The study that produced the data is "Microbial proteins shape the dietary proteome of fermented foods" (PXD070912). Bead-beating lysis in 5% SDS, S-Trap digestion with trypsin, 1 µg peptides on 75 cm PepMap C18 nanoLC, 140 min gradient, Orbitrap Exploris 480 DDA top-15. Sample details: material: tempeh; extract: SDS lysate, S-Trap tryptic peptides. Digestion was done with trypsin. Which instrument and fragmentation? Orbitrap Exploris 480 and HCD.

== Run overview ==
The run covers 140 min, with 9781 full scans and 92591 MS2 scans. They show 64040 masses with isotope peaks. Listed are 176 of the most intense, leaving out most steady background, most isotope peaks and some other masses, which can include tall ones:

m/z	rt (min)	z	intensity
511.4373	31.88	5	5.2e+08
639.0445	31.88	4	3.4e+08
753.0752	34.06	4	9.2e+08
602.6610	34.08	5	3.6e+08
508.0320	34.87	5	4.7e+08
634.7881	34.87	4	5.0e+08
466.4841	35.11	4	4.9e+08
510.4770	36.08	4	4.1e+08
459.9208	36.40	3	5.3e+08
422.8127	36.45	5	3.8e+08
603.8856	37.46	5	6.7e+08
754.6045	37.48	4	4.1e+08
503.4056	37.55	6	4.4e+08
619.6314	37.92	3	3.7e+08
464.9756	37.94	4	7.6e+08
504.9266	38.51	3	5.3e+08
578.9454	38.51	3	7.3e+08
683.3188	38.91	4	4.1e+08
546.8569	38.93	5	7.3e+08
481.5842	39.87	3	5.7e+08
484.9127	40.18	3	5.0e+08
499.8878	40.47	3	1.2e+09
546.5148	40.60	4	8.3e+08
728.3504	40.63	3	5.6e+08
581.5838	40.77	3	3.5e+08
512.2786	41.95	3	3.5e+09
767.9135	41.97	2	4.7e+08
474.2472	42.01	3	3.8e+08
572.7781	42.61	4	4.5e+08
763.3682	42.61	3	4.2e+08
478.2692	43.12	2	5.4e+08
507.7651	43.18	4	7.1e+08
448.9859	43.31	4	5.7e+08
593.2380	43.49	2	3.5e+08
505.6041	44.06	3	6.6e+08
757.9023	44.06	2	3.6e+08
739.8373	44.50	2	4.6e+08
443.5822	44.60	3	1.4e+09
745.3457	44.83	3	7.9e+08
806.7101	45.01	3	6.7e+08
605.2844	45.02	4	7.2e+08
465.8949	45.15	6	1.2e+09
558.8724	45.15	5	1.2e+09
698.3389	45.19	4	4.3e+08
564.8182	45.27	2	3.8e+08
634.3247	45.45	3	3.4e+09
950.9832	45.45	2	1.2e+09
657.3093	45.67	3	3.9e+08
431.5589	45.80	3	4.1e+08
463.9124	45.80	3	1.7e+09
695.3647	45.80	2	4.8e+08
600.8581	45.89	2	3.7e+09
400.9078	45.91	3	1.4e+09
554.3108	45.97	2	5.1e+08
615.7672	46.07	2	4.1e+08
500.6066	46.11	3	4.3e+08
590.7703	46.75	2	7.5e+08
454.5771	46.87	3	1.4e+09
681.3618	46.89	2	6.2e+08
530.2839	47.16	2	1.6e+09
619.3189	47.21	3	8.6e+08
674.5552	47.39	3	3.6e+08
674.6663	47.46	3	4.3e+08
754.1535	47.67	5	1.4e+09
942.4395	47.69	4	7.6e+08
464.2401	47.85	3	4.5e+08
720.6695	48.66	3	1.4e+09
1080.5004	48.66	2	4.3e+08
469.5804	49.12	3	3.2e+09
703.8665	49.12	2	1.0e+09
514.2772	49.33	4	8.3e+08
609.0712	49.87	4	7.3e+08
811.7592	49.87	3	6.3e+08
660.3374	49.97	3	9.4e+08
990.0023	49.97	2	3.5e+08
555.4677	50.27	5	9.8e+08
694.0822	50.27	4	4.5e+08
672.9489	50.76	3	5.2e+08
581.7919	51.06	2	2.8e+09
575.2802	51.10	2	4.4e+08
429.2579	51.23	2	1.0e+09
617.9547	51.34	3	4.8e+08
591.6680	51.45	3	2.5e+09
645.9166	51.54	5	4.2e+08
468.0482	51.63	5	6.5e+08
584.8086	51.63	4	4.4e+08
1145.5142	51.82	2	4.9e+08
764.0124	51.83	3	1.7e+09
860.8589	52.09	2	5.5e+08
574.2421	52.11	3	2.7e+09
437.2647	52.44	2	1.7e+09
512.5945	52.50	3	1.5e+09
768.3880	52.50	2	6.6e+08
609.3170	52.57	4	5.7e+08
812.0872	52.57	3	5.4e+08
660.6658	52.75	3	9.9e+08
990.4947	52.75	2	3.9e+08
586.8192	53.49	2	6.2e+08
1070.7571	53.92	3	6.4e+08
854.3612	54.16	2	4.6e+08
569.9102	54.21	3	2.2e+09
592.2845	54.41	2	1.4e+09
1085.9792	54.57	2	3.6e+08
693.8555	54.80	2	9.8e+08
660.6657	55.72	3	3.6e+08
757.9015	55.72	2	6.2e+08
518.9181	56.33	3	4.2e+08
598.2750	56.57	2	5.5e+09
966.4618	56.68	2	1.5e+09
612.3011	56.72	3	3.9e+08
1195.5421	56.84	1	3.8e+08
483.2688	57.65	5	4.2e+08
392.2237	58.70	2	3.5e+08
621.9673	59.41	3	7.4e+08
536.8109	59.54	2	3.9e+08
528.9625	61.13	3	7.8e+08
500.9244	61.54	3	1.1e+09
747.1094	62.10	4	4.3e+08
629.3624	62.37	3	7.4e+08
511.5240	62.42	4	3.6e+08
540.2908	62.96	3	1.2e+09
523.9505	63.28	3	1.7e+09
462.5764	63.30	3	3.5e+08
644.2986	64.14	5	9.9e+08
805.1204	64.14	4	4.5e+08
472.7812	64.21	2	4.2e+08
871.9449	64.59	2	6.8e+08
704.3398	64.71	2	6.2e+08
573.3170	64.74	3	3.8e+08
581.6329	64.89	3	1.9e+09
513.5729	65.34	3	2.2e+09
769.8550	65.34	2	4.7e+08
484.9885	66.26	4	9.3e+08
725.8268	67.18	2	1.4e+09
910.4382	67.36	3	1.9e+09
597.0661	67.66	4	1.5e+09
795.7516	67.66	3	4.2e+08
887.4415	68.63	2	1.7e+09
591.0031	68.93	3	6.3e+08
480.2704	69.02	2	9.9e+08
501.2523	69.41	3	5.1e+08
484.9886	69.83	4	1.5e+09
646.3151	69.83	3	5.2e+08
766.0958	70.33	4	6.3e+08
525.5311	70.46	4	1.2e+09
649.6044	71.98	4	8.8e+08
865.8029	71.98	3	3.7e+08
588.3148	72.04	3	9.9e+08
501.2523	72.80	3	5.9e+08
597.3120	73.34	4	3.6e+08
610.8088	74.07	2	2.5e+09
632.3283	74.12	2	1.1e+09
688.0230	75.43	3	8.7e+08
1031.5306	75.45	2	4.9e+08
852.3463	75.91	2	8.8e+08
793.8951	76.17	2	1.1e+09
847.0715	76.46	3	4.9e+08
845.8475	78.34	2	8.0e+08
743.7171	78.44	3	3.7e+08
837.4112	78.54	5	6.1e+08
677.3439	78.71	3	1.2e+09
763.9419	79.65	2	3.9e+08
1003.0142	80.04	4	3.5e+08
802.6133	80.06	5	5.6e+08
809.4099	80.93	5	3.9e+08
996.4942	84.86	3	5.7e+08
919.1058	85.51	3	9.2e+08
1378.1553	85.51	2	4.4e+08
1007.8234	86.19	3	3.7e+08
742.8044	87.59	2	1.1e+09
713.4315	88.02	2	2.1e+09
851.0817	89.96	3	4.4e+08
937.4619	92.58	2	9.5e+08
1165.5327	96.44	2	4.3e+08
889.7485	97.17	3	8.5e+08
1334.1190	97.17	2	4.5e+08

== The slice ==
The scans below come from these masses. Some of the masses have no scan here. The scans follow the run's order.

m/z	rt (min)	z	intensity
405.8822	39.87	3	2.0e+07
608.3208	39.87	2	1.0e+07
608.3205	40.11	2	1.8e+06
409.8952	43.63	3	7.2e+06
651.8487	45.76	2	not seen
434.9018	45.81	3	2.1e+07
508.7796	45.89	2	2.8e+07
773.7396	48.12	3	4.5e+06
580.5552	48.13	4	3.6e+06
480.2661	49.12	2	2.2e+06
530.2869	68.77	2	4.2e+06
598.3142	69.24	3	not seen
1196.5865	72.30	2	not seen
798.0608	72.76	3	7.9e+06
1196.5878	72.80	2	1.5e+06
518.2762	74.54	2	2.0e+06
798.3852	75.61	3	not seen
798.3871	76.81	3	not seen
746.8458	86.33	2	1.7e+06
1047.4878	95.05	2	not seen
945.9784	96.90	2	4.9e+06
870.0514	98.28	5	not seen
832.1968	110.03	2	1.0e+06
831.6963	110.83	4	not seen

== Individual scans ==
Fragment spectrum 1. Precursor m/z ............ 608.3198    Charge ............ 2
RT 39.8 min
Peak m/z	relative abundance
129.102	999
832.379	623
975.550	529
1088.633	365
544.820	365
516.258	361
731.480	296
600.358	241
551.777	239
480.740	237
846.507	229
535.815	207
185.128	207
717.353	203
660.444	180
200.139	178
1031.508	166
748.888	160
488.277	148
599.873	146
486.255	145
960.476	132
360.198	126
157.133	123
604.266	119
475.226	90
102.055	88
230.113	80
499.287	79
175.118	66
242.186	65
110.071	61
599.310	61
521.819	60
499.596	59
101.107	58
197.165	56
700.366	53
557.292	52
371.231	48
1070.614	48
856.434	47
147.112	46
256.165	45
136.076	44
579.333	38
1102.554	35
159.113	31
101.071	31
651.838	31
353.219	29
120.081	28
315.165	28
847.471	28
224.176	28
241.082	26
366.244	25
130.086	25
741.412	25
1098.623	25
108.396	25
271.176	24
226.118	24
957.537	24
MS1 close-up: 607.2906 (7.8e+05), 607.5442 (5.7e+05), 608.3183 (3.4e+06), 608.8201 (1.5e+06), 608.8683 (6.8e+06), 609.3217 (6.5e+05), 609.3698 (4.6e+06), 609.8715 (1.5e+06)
Peptide: LAAKDLEDANR
How sure: 99%
Labelled peaks:
101.107  imm(K)
102.055  imm(E)
157.133  a2
175.118  y1
185.128  b2
256.165  b3
271.176  internal AAK
315.165  internal AKD
360.198  y3
475.226  y4
480.740  y8^2
486.255  internal KDLE
499.287  b5
516.258  y9^2
551.777  y10^2
599.310  precursor-H2O^2
604.266  y5
717.353  y6
741.412  b7
832.379  y7
856.434  b8
960.476  y8
1031.508  y9
1102.554  y10

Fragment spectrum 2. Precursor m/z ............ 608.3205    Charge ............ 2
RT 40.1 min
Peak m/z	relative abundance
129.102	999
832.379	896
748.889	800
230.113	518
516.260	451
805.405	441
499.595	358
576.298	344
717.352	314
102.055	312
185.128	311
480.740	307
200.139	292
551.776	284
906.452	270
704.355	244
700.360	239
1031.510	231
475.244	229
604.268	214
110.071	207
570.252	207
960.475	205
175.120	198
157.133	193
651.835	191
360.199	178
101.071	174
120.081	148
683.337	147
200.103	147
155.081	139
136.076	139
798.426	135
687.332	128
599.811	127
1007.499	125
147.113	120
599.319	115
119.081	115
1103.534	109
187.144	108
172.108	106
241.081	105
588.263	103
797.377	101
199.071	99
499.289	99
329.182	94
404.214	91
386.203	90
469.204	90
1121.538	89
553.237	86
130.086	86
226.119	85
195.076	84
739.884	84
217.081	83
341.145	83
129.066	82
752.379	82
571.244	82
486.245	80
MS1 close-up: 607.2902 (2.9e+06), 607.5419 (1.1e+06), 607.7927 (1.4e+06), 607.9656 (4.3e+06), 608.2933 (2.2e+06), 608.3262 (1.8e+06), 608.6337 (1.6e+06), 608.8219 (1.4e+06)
Same precursor as scan 1 and at about the same time. The peaks in common include that scan's y5, y6, y7, y8, y8^2, y9, y9^2 and y10^2.
Peptide: LAAKDLEDANR
How sure: 99%
Labelled peaks:
102.055  imm(E)
157.133  a2
175.120  y1
185.128  b2
360.199  y3
386.203  internal AAKD
480.740  y8^2
499.289  b5
516.260  y9^2
551.776  y10^2
599.319  precursor-H2O^2
599.811  precursor-NH3^2
604.268  y5
717.352  y6
832.379  y7
960.475  y8
1031.510  y9
Another precursor seems to contribute: QAASETLNTTTQTAQEK, 3+, precursor 607.97. Ions: y1 147.113, b2 200.103, y3 404.214, y5 576.298, b6 588.263, y6 704.355, y7 805.405, y8 906.452, y9 1007.499, y10 1121.538

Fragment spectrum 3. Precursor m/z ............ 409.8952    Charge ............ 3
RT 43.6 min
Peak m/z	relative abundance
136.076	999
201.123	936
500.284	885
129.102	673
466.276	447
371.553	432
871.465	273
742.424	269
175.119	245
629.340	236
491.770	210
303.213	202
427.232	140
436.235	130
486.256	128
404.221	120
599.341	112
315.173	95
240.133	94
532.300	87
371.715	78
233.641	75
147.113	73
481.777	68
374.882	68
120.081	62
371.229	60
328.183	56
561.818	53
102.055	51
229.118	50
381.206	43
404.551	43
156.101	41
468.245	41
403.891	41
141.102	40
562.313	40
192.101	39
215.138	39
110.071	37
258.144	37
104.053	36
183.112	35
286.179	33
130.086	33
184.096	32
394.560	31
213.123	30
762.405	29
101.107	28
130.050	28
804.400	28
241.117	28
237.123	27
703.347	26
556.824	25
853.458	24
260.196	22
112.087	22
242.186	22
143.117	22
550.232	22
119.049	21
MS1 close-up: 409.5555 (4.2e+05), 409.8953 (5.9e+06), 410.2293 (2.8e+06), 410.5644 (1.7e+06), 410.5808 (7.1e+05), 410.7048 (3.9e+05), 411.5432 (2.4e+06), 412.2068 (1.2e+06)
Peptide: DIKELYYKR
How sure: 99%
Labelled peaks:
101.107  imm(K)
102.055  imm(E)
112.087  imm(R-NH3)
136.076  imm(Y)
175.119  y1
201.123  a2
229.118  b2
233.641  y3^2
240.133  internal KE-H2O
242.186  internal IK
258.144  internal KE
303.213  y2
315.173  y4^2
371.229  internal IKE
371.553  y8^3
371.715  y5^2
403.891  precursor-H2O^3
404.221  precursor-NH3^3
427.232  y6-H2O^2
436.235  y6^2
466.276  y3
468.245  b4-H2O
486.256  b4
491.770  y7-NH3^2
500.284  y7^2
556.824  y8^2
599.341  b5
629.340  y4
742.424  y5
762.405  b6
853.458  y6-H2O
871.465  y6

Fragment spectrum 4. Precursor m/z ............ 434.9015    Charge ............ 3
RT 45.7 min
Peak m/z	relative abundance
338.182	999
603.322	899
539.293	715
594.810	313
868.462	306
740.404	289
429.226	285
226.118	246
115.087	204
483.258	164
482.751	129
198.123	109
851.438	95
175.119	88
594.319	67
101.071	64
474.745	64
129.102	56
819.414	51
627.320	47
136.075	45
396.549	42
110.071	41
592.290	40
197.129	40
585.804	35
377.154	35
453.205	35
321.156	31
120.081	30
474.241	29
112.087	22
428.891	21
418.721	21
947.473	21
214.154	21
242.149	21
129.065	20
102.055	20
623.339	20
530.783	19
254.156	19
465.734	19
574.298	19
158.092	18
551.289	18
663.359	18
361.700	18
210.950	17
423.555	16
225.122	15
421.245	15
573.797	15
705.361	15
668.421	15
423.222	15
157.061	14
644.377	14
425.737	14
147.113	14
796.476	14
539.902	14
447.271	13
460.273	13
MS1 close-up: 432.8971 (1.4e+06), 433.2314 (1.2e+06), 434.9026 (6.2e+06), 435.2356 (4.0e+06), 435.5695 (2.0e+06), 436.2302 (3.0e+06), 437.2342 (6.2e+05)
Peptide: PQLQNLRDYR
How sure: 99%
Labelled peaks:
101.071  imm(Q)
112.087  imm(R-NH3)
136.075  imm(Y)
158.092  y1-NH3
175.119  y1
198.123  a2
214.154  internal QL-CO
226.118  b2
242.149  internal QL
321.156  y2-NH3
338.182  y2
361.700  y5^2
418.721  y6^2
429.226  precursor-NH3^3
453.205  y3
474.241  y7-NH3^2
474.745  b8-NH3^2
482.751  y7^2
483.258  b8^2
530.783  y8-NH3^2
539.293  y8^2
594.319  y9-H2O^2
594.810  y9-NH3^2
603.322  y9^2
705.361  y5-NH3
819.414  y6-NH3
947.473  y7-NH3

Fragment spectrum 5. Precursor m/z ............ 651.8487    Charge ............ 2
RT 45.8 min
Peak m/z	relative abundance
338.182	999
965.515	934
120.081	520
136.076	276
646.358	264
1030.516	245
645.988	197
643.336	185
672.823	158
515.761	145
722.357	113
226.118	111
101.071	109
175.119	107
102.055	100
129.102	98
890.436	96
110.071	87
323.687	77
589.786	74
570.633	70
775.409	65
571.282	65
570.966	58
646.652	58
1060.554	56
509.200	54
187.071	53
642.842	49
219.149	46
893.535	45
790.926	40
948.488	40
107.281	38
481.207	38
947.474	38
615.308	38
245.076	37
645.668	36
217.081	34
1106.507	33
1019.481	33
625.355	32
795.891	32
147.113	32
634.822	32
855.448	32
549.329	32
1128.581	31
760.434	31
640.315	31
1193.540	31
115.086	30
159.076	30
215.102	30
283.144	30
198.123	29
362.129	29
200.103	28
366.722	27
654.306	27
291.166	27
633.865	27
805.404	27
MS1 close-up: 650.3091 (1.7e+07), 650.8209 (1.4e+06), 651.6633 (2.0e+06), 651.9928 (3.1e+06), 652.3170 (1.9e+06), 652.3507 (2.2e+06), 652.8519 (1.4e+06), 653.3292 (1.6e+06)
Peptide: no peptide assigned

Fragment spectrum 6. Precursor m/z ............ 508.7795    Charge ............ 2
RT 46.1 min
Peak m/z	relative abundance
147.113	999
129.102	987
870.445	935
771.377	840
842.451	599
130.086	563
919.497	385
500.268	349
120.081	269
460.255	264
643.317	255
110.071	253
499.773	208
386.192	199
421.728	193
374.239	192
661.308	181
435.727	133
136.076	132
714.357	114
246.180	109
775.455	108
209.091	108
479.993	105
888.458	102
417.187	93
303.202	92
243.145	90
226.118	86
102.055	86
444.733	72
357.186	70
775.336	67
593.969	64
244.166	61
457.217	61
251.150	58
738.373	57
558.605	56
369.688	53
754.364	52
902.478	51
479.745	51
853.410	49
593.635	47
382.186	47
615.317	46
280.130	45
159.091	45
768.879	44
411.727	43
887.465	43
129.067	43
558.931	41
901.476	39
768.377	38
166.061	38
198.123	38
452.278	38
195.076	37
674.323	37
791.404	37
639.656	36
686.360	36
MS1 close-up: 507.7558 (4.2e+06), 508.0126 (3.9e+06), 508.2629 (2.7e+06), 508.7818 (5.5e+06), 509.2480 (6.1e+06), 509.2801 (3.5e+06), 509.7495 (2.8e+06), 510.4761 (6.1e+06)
Peptide: PPRYEAGVK
How sure: 99%
Labelled peaks:
102.055  imm(E)
129.067  internal AG
129.102  y1-H2O
130.086  y1-NH3
136.076  imm(Y)
147.113  y1
246.180  y2
303.202  y3
374.239  y4
386.192  b7^2
411.727  y7^2
435.727  b8^2
460.255  y8^2
499.773  precursor-H2O^2
500.268  precursor-NH3^2
643.317  b5
674.323  internal PRYEAG
686.360  a6
714.357  b6
771.377  b7
842.451  a8
870.445  b8
902.478  y8-NH3
919.497  y8

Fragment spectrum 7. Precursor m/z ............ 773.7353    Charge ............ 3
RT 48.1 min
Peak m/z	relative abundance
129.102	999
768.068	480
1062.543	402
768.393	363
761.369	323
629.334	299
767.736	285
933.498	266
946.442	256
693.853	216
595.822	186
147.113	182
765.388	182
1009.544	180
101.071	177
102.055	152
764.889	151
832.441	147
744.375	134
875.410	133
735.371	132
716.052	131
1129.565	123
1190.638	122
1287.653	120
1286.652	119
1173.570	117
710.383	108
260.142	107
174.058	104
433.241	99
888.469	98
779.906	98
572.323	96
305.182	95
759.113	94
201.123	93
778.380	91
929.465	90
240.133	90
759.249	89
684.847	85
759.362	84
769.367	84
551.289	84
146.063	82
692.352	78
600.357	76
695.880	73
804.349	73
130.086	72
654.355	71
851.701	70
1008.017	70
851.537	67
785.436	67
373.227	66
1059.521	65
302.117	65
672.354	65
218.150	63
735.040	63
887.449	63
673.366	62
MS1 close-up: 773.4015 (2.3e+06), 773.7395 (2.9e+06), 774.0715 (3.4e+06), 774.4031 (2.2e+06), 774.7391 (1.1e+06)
Peptide: (+42.01)-MQGGKKAGESIKETATNIGASAK
How sure: 99%
Labelled peaks:
101.071  imm(Q)
102.055  imm(E)
129.102  y1-H2O
130.086  y1-NH3
146.063  a1
147.113  y1
174.058  b1
201.123  y2-NH3
218.150  y2
302.117  b2
305.182  y3
433.241  y5
595.822  y12^2
629.334  b12^2
654.355  y20^3
672.354  b6
673.366  y21^3
684.847  b13-H2O^2
693.853  b13^2
695.880  y14^2
716.052  y22^3
735.371  b14-H2O^2
744.375  b14^2
767.736  precursor-H2O^3
768.068  precursor-NH3^3
887.449  b17^2
888.469  y18^2
933.498  y10
1008.017  b20^2
1009.544  y21^2
1062.543  y11
1129.565  b11
1190.638  y12

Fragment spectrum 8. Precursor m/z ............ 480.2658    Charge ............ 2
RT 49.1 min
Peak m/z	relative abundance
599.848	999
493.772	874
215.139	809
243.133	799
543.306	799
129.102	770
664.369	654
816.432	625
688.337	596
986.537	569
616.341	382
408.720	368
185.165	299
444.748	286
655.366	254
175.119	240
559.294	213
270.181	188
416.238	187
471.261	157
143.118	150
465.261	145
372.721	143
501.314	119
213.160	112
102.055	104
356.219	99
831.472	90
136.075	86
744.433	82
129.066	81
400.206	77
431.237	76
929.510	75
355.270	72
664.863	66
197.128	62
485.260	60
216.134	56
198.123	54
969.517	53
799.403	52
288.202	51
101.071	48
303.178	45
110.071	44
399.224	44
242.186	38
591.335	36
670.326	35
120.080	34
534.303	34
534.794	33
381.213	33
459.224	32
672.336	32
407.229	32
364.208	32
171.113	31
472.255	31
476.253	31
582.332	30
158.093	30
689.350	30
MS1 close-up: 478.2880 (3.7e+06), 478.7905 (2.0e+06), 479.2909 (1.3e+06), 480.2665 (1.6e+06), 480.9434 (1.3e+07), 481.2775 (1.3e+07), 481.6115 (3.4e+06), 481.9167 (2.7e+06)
Peptide: AGSKDNVIR
How sure: 99%
Labelled peaks:
101.071  a2
129.066  b2
158.093  y1-NH3
175.119  y1
288.202  y2
364.208  y6-NH3^2
372.721  y6^2
407.229  y7-H2O^2
416.238  y7^2
444.748  y8^2
459.224  b5
471.261  precursor-H2O^2
501.314  y4
616.341  y5
672.336  b7
744.433  y6
831.472  y7

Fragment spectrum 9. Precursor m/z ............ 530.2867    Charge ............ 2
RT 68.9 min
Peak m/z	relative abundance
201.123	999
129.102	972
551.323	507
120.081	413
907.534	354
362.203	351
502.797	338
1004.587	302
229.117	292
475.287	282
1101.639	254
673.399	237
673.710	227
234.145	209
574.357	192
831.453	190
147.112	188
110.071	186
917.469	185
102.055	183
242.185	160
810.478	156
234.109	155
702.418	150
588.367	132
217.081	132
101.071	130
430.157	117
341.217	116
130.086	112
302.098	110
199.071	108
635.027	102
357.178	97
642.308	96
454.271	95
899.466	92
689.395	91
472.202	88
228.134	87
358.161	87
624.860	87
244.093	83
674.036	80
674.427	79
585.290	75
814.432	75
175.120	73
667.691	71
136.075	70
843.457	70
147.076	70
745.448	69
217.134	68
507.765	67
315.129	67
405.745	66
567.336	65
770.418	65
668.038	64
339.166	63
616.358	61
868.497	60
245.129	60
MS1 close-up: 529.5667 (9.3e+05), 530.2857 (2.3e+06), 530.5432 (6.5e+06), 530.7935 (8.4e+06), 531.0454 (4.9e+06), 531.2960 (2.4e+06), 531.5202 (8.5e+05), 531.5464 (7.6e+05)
Peptide: DIENLIKSQ
How sure: 99%
Labelled peaks:
101.071  imm(Q)
102.055  imm(E)
147.076  y1
201.123  a2
217.081  y2-NH3
229.117  b2
234.109  y2
339.166  internal IEN-H2O
341.217  internal NLI
357.178  internal IEN
358.161  b3
362.203  y3
472.202  b4
475.287  y4
585.290  b5
588.367  y5
702.418  y6
814.432  y7-NH3
831.453  y7

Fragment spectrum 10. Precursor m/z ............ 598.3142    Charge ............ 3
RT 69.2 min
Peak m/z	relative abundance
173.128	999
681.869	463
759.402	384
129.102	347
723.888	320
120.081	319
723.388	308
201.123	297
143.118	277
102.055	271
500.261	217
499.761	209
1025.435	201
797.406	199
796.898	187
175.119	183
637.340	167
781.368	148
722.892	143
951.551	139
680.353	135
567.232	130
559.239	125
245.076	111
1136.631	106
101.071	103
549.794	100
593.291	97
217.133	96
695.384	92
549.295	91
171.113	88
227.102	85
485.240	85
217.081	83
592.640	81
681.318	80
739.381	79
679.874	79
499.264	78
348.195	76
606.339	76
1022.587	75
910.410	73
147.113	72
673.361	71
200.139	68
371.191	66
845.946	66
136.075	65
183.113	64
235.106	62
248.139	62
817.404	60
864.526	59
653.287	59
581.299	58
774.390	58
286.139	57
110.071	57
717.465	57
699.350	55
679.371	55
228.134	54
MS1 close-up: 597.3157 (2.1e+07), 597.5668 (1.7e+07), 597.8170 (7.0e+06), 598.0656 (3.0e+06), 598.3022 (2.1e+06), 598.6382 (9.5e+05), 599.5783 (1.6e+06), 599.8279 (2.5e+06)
Peptide: SLDDPQ(+0.98)NASFLESIKK
How sure: 60%
Could also be: SLDDPQN(+0.98)ASFLESIKK (prob. 20%)
Labelled peaks for the first candidate:
102.055  imm(E)
120.081  imm(F)
129.102  y1-H2O
147.113  y1
173.128  a2
183.113  b2-H2O
201.123  b2
348.195  internal SFL
681.869  y12^2
739.381  y13^2
796.898  y14^2
797.406  y14^2 M+1
864.526  y7
951.551  y8
1022.587  y9
1136.631  y10

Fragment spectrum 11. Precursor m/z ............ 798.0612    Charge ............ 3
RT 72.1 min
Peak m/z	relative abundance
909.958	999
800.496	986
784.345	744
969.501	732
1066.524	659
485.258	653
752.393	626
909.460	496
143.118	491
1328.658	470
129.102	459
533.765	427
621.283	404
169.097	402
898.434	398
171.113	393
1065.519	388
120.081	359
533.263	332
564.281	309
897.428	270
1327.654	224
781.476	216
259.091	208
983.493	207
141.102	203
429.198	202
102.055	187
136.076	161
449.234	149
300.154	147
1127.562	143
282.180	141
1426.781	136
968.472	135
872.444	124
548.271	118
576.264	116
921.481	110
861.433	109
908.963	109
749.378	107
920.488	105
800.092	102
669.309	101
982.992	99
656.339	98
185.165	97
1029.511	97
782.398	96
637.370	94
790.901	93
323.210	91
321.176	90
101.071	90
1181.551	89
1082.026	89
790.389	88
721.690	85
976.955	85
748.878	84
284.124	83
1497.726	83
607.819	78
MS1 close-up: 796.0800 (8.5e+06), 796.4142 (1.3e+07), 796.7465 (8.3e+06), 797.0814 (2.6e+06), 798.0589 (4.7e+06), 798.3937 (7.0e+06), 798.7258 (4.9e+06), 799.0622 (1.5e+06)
Peptide: GLEEFPPKSNLDPAIYGDQSSK
How sure: 99%
Labelled peaks:
101.071  imm(Q)
102.055  imm(E)
120.081  imm(F)
129.102  y1-H2O
136.076  imm(Y)
143.118  a2
171.113  b2
282.180  internal PAI
284.124  internal DPA
300.154  b3
321.176  y3
429.198  b4
449.234  y4
533.263  y10^2
533.765  y10^2 M+1
548.271  a5
576.264  b5
621.283  y6
637.370  internal PPKSNL
784.345  y7
897.428  y8
908.963  y17^2
968.472  y9
1065.519  y10
1327.654  b12

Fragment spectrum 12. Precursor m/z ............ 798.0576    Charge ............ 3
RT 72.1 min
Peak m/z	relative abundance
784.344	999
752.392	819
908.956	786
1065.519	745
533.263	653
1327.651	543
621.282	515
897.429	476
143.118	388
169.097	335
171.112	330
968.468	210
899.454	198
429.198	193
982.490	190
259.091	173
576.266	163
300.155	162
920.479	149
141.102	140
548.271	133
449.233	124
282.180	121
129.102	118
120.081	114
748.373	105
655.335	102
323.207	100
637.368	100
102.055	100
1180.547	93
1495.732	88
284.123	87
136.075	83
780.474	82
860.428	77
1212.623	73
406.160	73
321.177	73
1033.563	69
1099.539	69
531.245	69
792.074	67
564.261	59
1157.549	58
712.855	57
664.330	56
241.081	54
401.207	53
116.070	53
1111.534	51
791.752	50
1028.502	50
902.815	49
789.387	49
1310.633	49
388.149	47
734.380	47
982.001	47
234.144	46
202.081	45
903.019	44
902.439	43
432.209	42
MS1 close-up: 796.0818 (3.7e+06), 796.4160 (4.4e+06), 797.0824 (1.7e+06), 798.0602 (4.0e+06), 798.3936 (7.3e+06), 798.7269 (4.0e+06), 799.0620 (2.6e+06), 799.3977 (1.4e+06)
The same precursor as scan 11 and at about the same time. Recurring here: scan 11's y4, y6, y7, y8, y9, y10, y10^2 and y17^2.
Peptide: GLEEFPPKSNLDPAIYGDQSSK
How sure: 99%
Labelled peaks:
102.055  imm(E)
120.081  imm(F)
129.102  y1-H2O
136.075  imm(Y)
141.102  internal PA-CO
143.118  a2
169.097  internal PA
171.112  b2
202.081  internal SN
234.144  y2
241.081  internal EE-H2O
259.091  internal EE
282.180  internal PAI
284.123  internal DPA
300.155  b3
321.177  y3
323.207  internal PPK
388.149  internal GDQS
406.160  internal EEF
429.198  b4
432.209  y4-NH3
449.233  y4
533.263  y10^2
548.271  a5
564.261  y5
576.266  b5
621.282  y6
637.368  internal PPKSNL
655.335  internal PKSNLD
664.330  b12^2
712.855  b13^2
748.373  b14^2
784.344  y7
860.428  y16^2
897.429  y8
908.956  y17^2
968.468  y9
982.490  y18^2
1065.519  y10
1099.539  b10
1111.534  y20^2
1180.547  y11
1212.623  b11
1310.633  b12-NH3
1327.651  b12
1495.732  b14

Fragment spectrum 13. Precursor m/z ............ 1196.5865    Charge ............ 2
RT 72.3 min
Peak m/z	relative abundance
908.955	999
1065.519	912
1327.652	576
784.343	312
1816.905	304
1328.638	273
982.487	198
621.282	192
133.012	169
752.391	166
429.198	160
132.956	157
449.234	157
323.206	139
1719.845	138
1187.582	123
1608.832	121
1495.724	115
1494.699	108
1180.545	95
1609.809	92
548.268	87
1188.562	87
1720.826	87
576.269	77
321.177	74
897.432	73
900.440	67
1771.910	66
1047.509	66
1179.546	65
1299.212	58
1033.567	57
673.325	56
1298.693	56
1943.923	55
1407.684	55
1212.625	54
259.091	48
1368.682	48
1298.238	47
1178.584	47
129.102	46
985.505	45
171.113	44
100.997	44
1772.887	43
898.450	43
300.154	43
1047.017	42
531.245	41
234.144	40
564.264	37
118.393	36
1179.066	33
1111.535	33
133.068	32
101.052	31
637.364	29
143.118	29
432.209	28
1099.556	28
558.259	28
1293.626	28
The same neutral mass as scan 11, in a different charge state and at about the same time. The peaks in common include scan 11's b12, y3, y4, y6, y7, y8, y10 and y17^2.
Peptide: GLEEFPPKSNLDPAIYGDQSSK
How sure: 99%
Labelled peaks:
129.102  y1-H2O
143.118  a2
171.113  b2
234.144  y2
259.091  internal EE
300.154  b3
321.177  y3
323.206  internal PPK
429.198  b4
432.209  y4-NH3
449.234  y4
548.268  a5
558.259  b5-H2O
564.264  y5
576.269  b5
621.282  y6
637.364  internal PPKSNL
673.325  b6
784.343  y7
897.432  y8
898.450  b8
900.440  y17-NH3^2
908.955  y17^2
982.487  y18^2
985.505  b9
1047.017  y19^2
1047.509  y10-H2O
1065.519  y10
1099.556  b10
1111.535  y20^2
1180.545  y11
1187.582  precursor-H2O^2
1212.625  b11
1293.626  y12
1327.652  b12
1407.684  y13
1494.699  y14
1495.724  b14
1608.832  b15
1719.845  y16
1771.910  b16
1816.905  y17
1943.923  b18

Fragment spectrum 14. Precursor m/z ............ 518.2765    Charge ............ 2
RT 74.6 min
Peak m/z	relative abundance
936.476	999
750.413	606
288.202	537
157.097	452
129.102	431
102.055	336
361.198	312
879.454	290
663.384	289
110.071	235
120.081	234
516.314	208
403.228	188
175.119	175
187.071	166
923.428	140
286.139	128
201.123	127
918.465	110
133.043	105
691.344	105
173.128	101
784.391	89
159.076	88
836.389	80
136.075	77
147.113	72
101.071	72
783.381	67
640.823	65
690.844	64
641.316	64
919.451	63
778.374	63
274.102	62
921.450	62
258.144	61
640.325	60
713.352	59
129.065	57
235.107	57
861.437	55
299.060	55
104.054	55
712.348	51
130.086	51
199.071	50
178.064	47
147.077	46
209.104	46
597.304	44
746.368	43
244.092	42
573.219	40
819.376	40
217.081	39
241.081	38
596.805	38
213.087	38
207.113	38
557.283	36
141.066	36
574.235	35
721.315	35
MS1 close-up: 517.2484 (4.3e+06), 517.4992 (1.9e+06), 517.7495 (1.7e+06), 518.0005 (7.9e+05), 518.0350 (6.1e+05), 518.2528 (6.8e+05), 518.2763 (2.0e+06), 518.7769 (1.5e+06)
Peptide: VGESFLDLR
How sure: 99%
Labelled peaks:
102.055  imm(E)
120.081  imm(F)
129.102  a2
157.097  b2
159.076  internal GE-CO
175.119  y1
187.071  internal GE
199.071  internal ES-H2O
207.113  internal SF-CO
217.081  internal ES
235.107  internal SF
258.144  a3
274.102  internal GES
286.139  b3
288.202  y2
403.228  y3
516.314  y4
663.384  y5
750.413  y6
861.437  b8
879.454  y7
918.465  y8-H2O
919.451  y8-NH3
936.476  y8

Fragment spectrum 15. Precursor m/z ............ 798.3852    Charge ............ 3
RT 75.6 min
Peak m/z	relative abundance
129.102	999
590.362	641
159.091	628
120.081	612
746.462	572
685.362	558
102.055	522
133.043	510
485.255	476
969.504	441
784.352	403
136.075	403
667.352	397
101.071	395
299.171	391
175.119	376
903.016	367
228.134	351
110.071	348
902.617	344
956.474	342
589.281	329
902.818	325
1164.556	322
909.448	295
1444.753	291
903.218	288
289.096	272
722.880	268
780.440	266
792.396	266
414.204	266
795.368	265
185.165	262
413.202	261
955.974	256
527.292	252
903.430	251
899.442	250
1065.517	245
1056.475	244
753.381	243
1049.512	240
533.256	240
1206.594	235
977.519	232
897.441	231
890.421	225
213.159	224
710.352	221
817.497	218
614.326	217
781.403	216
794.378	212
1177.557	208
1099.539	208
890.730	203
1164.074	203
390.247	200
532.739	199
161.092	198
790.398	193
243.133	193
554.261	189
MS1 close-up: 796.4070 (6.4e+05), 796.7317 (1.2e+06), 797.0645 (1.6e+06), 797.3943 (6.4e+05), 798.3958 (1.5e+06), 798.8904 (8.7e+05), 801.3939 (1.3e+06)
Peptide: GLEEFPPKSN(+0.98)LDPAIYGDQSSK
How sure: 25%
Labelled peaks:
101.071  imm(Q)
102.055  imm(E)
120.081  imm(F)
129.102  y1-H2O
136.075  imm(Y)
161.092  y3^2
533.256  y10^2
784.352  y7
792.396  precursor-H2O^3
897.441  y8
909.448  y17^2
1065.517  y10

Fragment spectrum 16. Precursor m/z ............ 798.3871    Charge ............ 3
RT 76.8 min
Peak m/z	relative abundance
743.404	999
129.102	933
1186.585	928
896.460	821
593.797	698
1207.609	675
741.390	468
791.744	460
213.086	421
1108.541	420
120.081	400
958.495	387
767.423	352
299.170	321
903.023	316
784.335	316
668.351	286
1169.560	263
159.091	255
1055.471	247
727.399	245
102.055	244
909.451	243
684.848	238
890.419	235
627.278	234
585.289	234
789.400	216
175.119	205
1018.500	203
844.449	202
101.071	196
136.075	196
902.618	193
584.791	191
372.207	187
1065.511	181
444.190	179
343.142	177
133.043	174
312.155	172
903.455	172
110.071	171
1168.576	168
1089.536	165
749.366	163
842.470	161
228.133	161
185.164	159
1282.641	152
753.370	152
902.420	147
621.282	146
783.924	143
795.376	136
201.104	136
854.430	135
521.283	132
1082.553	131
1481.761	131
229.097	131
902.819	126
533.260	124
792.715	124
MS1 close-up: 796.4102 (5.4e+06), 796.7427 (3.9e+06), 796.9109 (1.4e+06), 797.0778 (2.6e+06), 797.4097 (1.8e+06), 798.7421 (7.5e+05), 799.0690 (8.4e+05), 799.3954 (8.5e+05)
Peptide: GLEEFPPKSN(+0.98)LDPAIYGDQSSK
How sure: 50%
Labelled peaks:
101.071  imm(Q)
102.055  imm(E)
120.081  imm(F)
129.102  y1-H2O
136.075  imm(Y)
533.260  y10^2
621.282  y6
784.335  y7
792.715  precursor-NH3^3
909.451  y17^2
1065.511  y10
1168.576  y21^2

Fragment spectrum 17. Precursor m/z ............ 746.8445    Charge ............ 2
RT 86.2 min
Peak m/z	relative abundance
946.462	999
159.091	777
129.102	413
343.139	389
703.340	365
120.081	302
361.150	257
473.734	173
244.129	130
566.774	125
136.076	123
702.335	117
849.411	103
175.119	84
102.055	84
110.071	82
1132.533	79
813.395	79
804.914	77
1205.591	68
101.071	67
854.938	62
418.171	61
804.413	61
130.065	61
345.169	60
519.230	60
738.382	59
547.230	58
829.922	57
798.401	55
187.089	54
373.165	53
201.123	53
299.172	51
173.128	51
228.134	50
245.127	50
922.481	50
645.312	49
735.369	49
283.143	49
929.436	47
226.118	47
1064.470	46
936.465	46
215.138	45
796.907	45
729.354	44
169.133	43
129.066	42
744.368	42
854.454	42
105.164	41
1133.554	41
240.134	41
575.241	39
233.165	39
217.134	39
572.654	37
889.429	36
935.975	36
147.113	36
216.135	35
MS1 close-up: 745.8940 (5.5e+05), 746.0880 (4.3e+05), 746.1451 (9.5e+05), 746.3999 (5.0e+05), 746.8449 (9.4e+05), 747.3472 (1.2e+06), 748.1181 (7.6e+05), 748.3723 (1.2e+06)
Peptide: SSWWPFGGESKPQ
How sure: 99%
Labelled peaks:
101.071  imm(Q)
102.055  imm(E)
120.081  imm(F)
129.066  y1-H2O
159.091  imm(W)
216.135  internal SK
217.134  internal PF-CO
226.118  y2-H2O
244.129  y2
245.127  internal PF
343.139  b3-H2O
345.169  internal WW-CO
361.150  b3
373.165  internal WW
473.734  y9^2
519.230  a4
547.230  b4
566.774  y10^2
575.241  internal PFGGES
645.312  y6
702.335  y7
703.340  y12^2
849.411  y8
929.436  y9-NH3
946.462  y9
1132.533  y10

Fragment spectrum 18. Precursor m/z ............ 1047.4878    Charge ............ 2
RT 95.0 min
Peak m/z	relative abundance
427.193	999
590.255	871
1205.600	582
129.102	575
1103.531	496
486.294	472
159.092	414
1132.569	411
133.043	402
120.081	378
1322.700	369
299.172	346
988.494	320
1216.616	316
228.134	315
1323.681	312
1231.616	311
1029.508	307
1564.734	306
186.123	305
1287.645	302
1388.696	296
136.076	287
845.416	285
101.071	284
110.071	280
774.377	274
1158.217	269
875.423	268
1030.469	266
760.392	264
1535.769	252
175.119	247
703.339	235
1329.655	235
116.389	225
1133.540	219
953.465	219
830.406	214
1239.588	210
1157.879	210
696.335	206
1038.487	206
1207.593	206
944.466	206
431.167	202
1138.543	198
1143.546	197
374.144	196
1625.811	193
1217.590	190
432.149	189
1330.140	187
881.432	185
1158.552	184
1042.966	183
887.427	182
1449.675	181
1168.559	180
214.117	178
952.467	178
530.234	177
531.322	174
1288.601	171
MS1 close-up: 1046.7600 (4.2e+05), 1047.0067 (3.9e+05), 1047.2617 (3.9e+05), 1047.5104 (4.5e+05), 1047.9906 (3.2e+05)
Peptide: NVC(+57.02)GVDSMVSTVAAIYPSSH
How sure: 99%
Labelled peaks:
110.071  imm(H)
133.043  imm(C(cam))
136.076  imm(Y)
186.123  a2
214.117  b2
374.144  b3
427.193  y4
431.167  b4
530.234  b5
590.255  y5
703.339  y6
774.377  y7
845.416  y8
944.466  y9
1038.487  precursor-H2O^2
1132.569  y11
1231.616  y12
1564.734  y15

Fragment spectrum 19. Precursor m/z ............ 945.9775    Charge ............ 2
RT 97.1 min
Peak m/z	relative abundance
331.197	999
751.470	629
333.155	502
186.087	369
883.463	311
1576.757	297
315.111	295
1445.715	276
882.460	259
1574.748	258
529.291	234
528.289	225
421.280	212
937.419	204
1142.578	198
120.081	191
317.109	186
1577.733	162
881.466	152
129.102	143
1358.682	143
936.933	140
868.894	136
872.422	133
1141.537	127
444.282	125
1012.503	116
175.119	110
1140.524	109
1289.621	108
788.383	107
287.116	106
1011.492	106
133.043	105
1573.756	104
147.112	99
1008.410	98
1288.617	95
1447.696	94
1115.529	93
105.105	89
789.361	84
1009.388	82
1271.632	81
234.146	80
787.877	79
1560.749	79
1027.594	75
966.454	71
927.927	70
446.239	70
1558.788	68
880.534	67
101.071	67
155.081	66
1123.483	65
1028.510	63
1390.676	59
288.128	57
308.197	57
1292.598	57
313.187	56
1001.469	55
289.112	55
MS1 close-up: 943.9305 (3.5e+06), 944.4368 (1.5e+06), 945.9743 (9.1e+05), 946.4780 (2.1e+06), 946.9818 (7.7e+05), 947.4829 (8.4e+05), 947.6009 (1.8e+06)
Peptide: ANFLSSEDFEPPLIPSK
How sure: 99%
Labelled peaks:
120.081  imm(F)
129.102  y1-H2O
147.112  y1
186.087  b2
234.146  y2
308.197  internal PPL
313.187  y3-H2O
331.197  y3
333.155  b3
421.280  internal PPLI
444.282  y4
446.239  b4
751.470  y7
1027.594  y9
1358.682  y12
1445.715  y13
1558.788  y14
1560.749  b14

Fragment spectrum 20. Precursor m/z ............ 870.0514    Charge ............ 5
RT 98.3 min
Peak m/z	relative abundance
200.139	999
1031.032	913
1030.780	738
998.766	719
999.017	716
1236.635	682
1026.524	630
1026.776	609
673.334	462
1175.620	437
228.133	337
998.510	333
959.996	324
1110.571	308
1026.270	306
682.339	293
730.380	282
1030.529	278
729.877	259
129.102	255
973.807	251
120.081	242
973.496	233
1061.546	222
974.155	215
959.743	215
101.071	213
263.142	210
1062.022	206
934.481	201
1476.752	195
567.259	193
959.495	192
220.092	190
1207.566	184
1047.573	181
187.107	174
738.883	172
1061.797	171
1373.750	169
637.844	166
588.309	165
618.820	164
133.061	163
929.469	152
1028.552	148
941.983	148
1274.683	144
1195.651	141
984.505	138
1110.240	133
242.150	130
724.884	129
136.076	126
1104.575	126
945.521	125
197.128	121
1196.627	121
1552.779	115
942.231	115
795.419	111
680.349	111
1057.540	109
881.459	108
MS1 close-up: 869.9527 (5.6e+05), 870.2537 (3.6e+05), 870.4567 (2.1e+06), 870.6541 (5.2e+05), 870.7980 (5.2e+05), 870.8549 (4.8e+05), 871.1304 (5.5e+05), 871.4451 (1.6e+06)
Peptide: ISSDLKPGMVFVVPPGHPFVTIASNKEN(+0.98)LLM(+15.99)IC(+57.02)FEVNAR picked at isotope +2
How sure: 25%
Could also be: ISSDLKPGMVFVVPPGHPFVTIASN(+0.98)KENLLM(+15.99)IC(+57.02)FEVNAR picked at isotope +2 (prob. 20%); ISSDLKPGMVFVVPPGHPFVTIASNKENLLM(+15.99)IC(+57.02)FEVNAR picked at isotope +3 (prob. 10%)
The extra dalton could be deamidation or an isotope peak.
Labelled peaks for the first candidate:
120.081  imm(F)
588.309  y5
637.844  b12^2
929.469  b9
1028.552  b10
1175.620  b11
1195.651  b23^2
1274.683  b12
1373.750  b13

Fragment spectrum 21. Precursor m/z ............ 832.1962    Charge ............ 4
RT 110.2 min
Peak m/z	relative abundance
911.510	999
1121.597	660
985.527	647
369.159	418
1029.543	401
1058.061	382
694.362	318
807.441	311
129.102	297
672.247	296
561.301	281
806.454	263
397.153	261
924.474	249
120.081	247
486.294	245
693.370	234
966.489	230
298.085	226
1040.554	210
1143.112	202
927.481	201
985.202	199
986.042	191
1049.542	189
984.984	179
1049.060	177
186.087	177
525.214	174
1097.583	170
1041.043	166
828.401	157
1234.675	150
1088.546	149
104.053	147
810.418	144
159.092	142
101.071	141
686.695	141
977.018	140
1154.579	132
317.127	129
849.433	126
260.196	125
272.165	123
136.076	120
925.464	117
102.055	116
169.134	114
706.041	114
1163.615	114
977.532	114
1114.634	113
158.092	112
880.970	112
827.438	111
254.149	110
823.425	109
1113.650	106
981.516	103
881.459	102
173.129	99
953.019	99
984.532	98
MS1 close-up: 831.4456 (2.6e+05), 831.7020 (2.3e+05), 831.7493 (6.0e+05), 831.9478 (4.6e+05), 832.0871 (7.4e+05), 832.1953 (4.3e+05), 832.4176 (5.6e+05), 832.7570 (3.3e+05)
Peptide: LGKN(+0.98)GVEEVLGLGPLSDFEQQGLESLKPELK picked at isotope +1
How sure: 80%
Labelled peaks:
101.071  imm(Q)
102.055  imm(E)
120.081  imm(F)
129.102  y1-H2O
260.196  y2
486.294  y4
686.695  y18^3
827.438  precursor-H2O^4
828.401  b8
880.970  y15^2
924.474  y16^2
927.481  b9
1029.543  y18^2
1040.554  b10
1049.060  y19-H2O^2
1049.542  y19-NH3^2
1058.061  y19^2
1097.583  b11
1113.650  y10
1143.112  y21^2

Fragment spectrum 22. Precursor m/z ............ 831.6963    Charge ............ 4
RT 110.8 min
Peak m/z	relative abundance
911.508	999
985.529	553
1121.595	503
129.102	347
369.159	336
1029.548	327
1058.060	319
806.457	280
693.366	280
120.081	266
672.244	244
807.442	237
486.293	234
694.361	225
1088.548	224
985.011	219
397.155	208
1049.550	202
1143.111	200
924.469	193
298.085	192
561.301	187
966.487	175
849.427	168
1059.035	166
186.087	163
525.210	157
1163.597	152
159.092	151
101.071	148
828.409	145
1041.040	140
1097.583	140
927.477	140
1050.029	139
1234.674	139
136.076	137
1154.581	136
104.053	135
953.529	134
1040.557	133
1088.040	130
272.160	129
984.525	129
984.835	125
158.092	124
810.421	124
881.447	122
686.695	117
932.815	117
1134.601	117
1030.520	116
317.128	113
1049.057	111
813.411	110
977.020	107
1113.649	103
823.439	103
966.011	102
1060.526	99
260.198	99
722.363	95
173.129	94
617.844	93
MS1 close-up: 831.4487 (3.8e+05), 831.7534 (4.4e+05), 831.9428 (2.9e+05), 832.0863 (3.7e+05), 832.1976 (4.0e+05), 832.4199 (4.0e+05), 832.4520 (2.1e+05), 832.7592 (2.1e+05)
Peptide: LGKNGVEEVLGLGPLSDFEQQGLESLKPELK
How sure: 90%
Labelled peaks:
101.071  imm(Q)
120.081  imm(F)
129.102  y1-H2O
260.198  y2
486.293  y4
686.695  y18^3
823.439  y14^2
924.469  y16^2
1029.548  y18^2
1049.057  y19-H2O^2
1049.550  y19-NH3^2
1058.060  y19^2
1113.649  y10
1134.601  b22^2
1143.111  y21^2

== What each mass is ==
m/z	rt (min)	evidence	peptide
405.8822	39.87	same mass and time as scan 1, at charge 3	LAAKDLEDANR
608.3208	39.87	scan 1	LAAKDLEDANR
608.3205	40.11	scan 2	LAAKDLEDANR
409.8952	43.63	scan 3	DIKELYYKR
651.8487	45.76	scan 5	unknown
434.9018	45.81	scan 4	PQLQNLRDYR
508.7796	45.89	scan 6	PPRYEAGVK
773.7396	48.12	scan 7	(+42.01)-MQGGKKAGESIKETATNIGASAK
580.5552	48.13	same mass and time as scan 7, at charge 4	(+42.01)-MQGGKKAGESIKETATNIGASAK
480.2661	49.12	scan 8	AGSKDNVIR
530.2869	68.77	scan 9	DIENLIKSQ
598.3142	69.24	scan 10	SLDDPQ(+0.98)NASFLESIKK (uncertain)
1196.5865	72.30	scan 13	GLEEFPPKSNLDPAIYGDQSSK
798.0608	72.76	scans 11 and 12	GLEEFPPKSNLDPAIYGDQSSK
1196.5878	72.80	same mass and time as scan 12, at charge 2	GLEEFPPKSNLDPAIYGDQSSK
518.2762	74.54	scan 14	VGESFLDLR
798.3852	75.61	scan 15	GLEEFPPKSN(+0.98)LDPAIYGDQSSK (only a guess)
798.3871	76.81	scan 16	GLEEFPPKSN(+0.98)LDPAIYGDQSSK (only a guess)
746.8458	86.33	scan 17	SSWWPFGGESKPQ
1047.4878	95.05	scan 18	NVC(+57.02)GVDSMVSTVAAIYPSSH
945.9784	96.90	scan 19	ANFLSSEDFEPPLIPSK
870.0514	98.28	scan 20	ISSDLKPGMVFVVPPGHPFVTIASNKEN(+0.98)LLM(+15.99)IC(+57.02)FEVNAR picked at isotope +2 (only a guess)
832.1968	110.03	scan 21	LGKN(+0.98)GVEEVLGLGPLSDFEQQGLESLKPELK picked at isotope +1 (uncertain)
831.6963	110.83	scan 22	LGKNGVEEVLGLGPLSDFEQQGLESLKPELK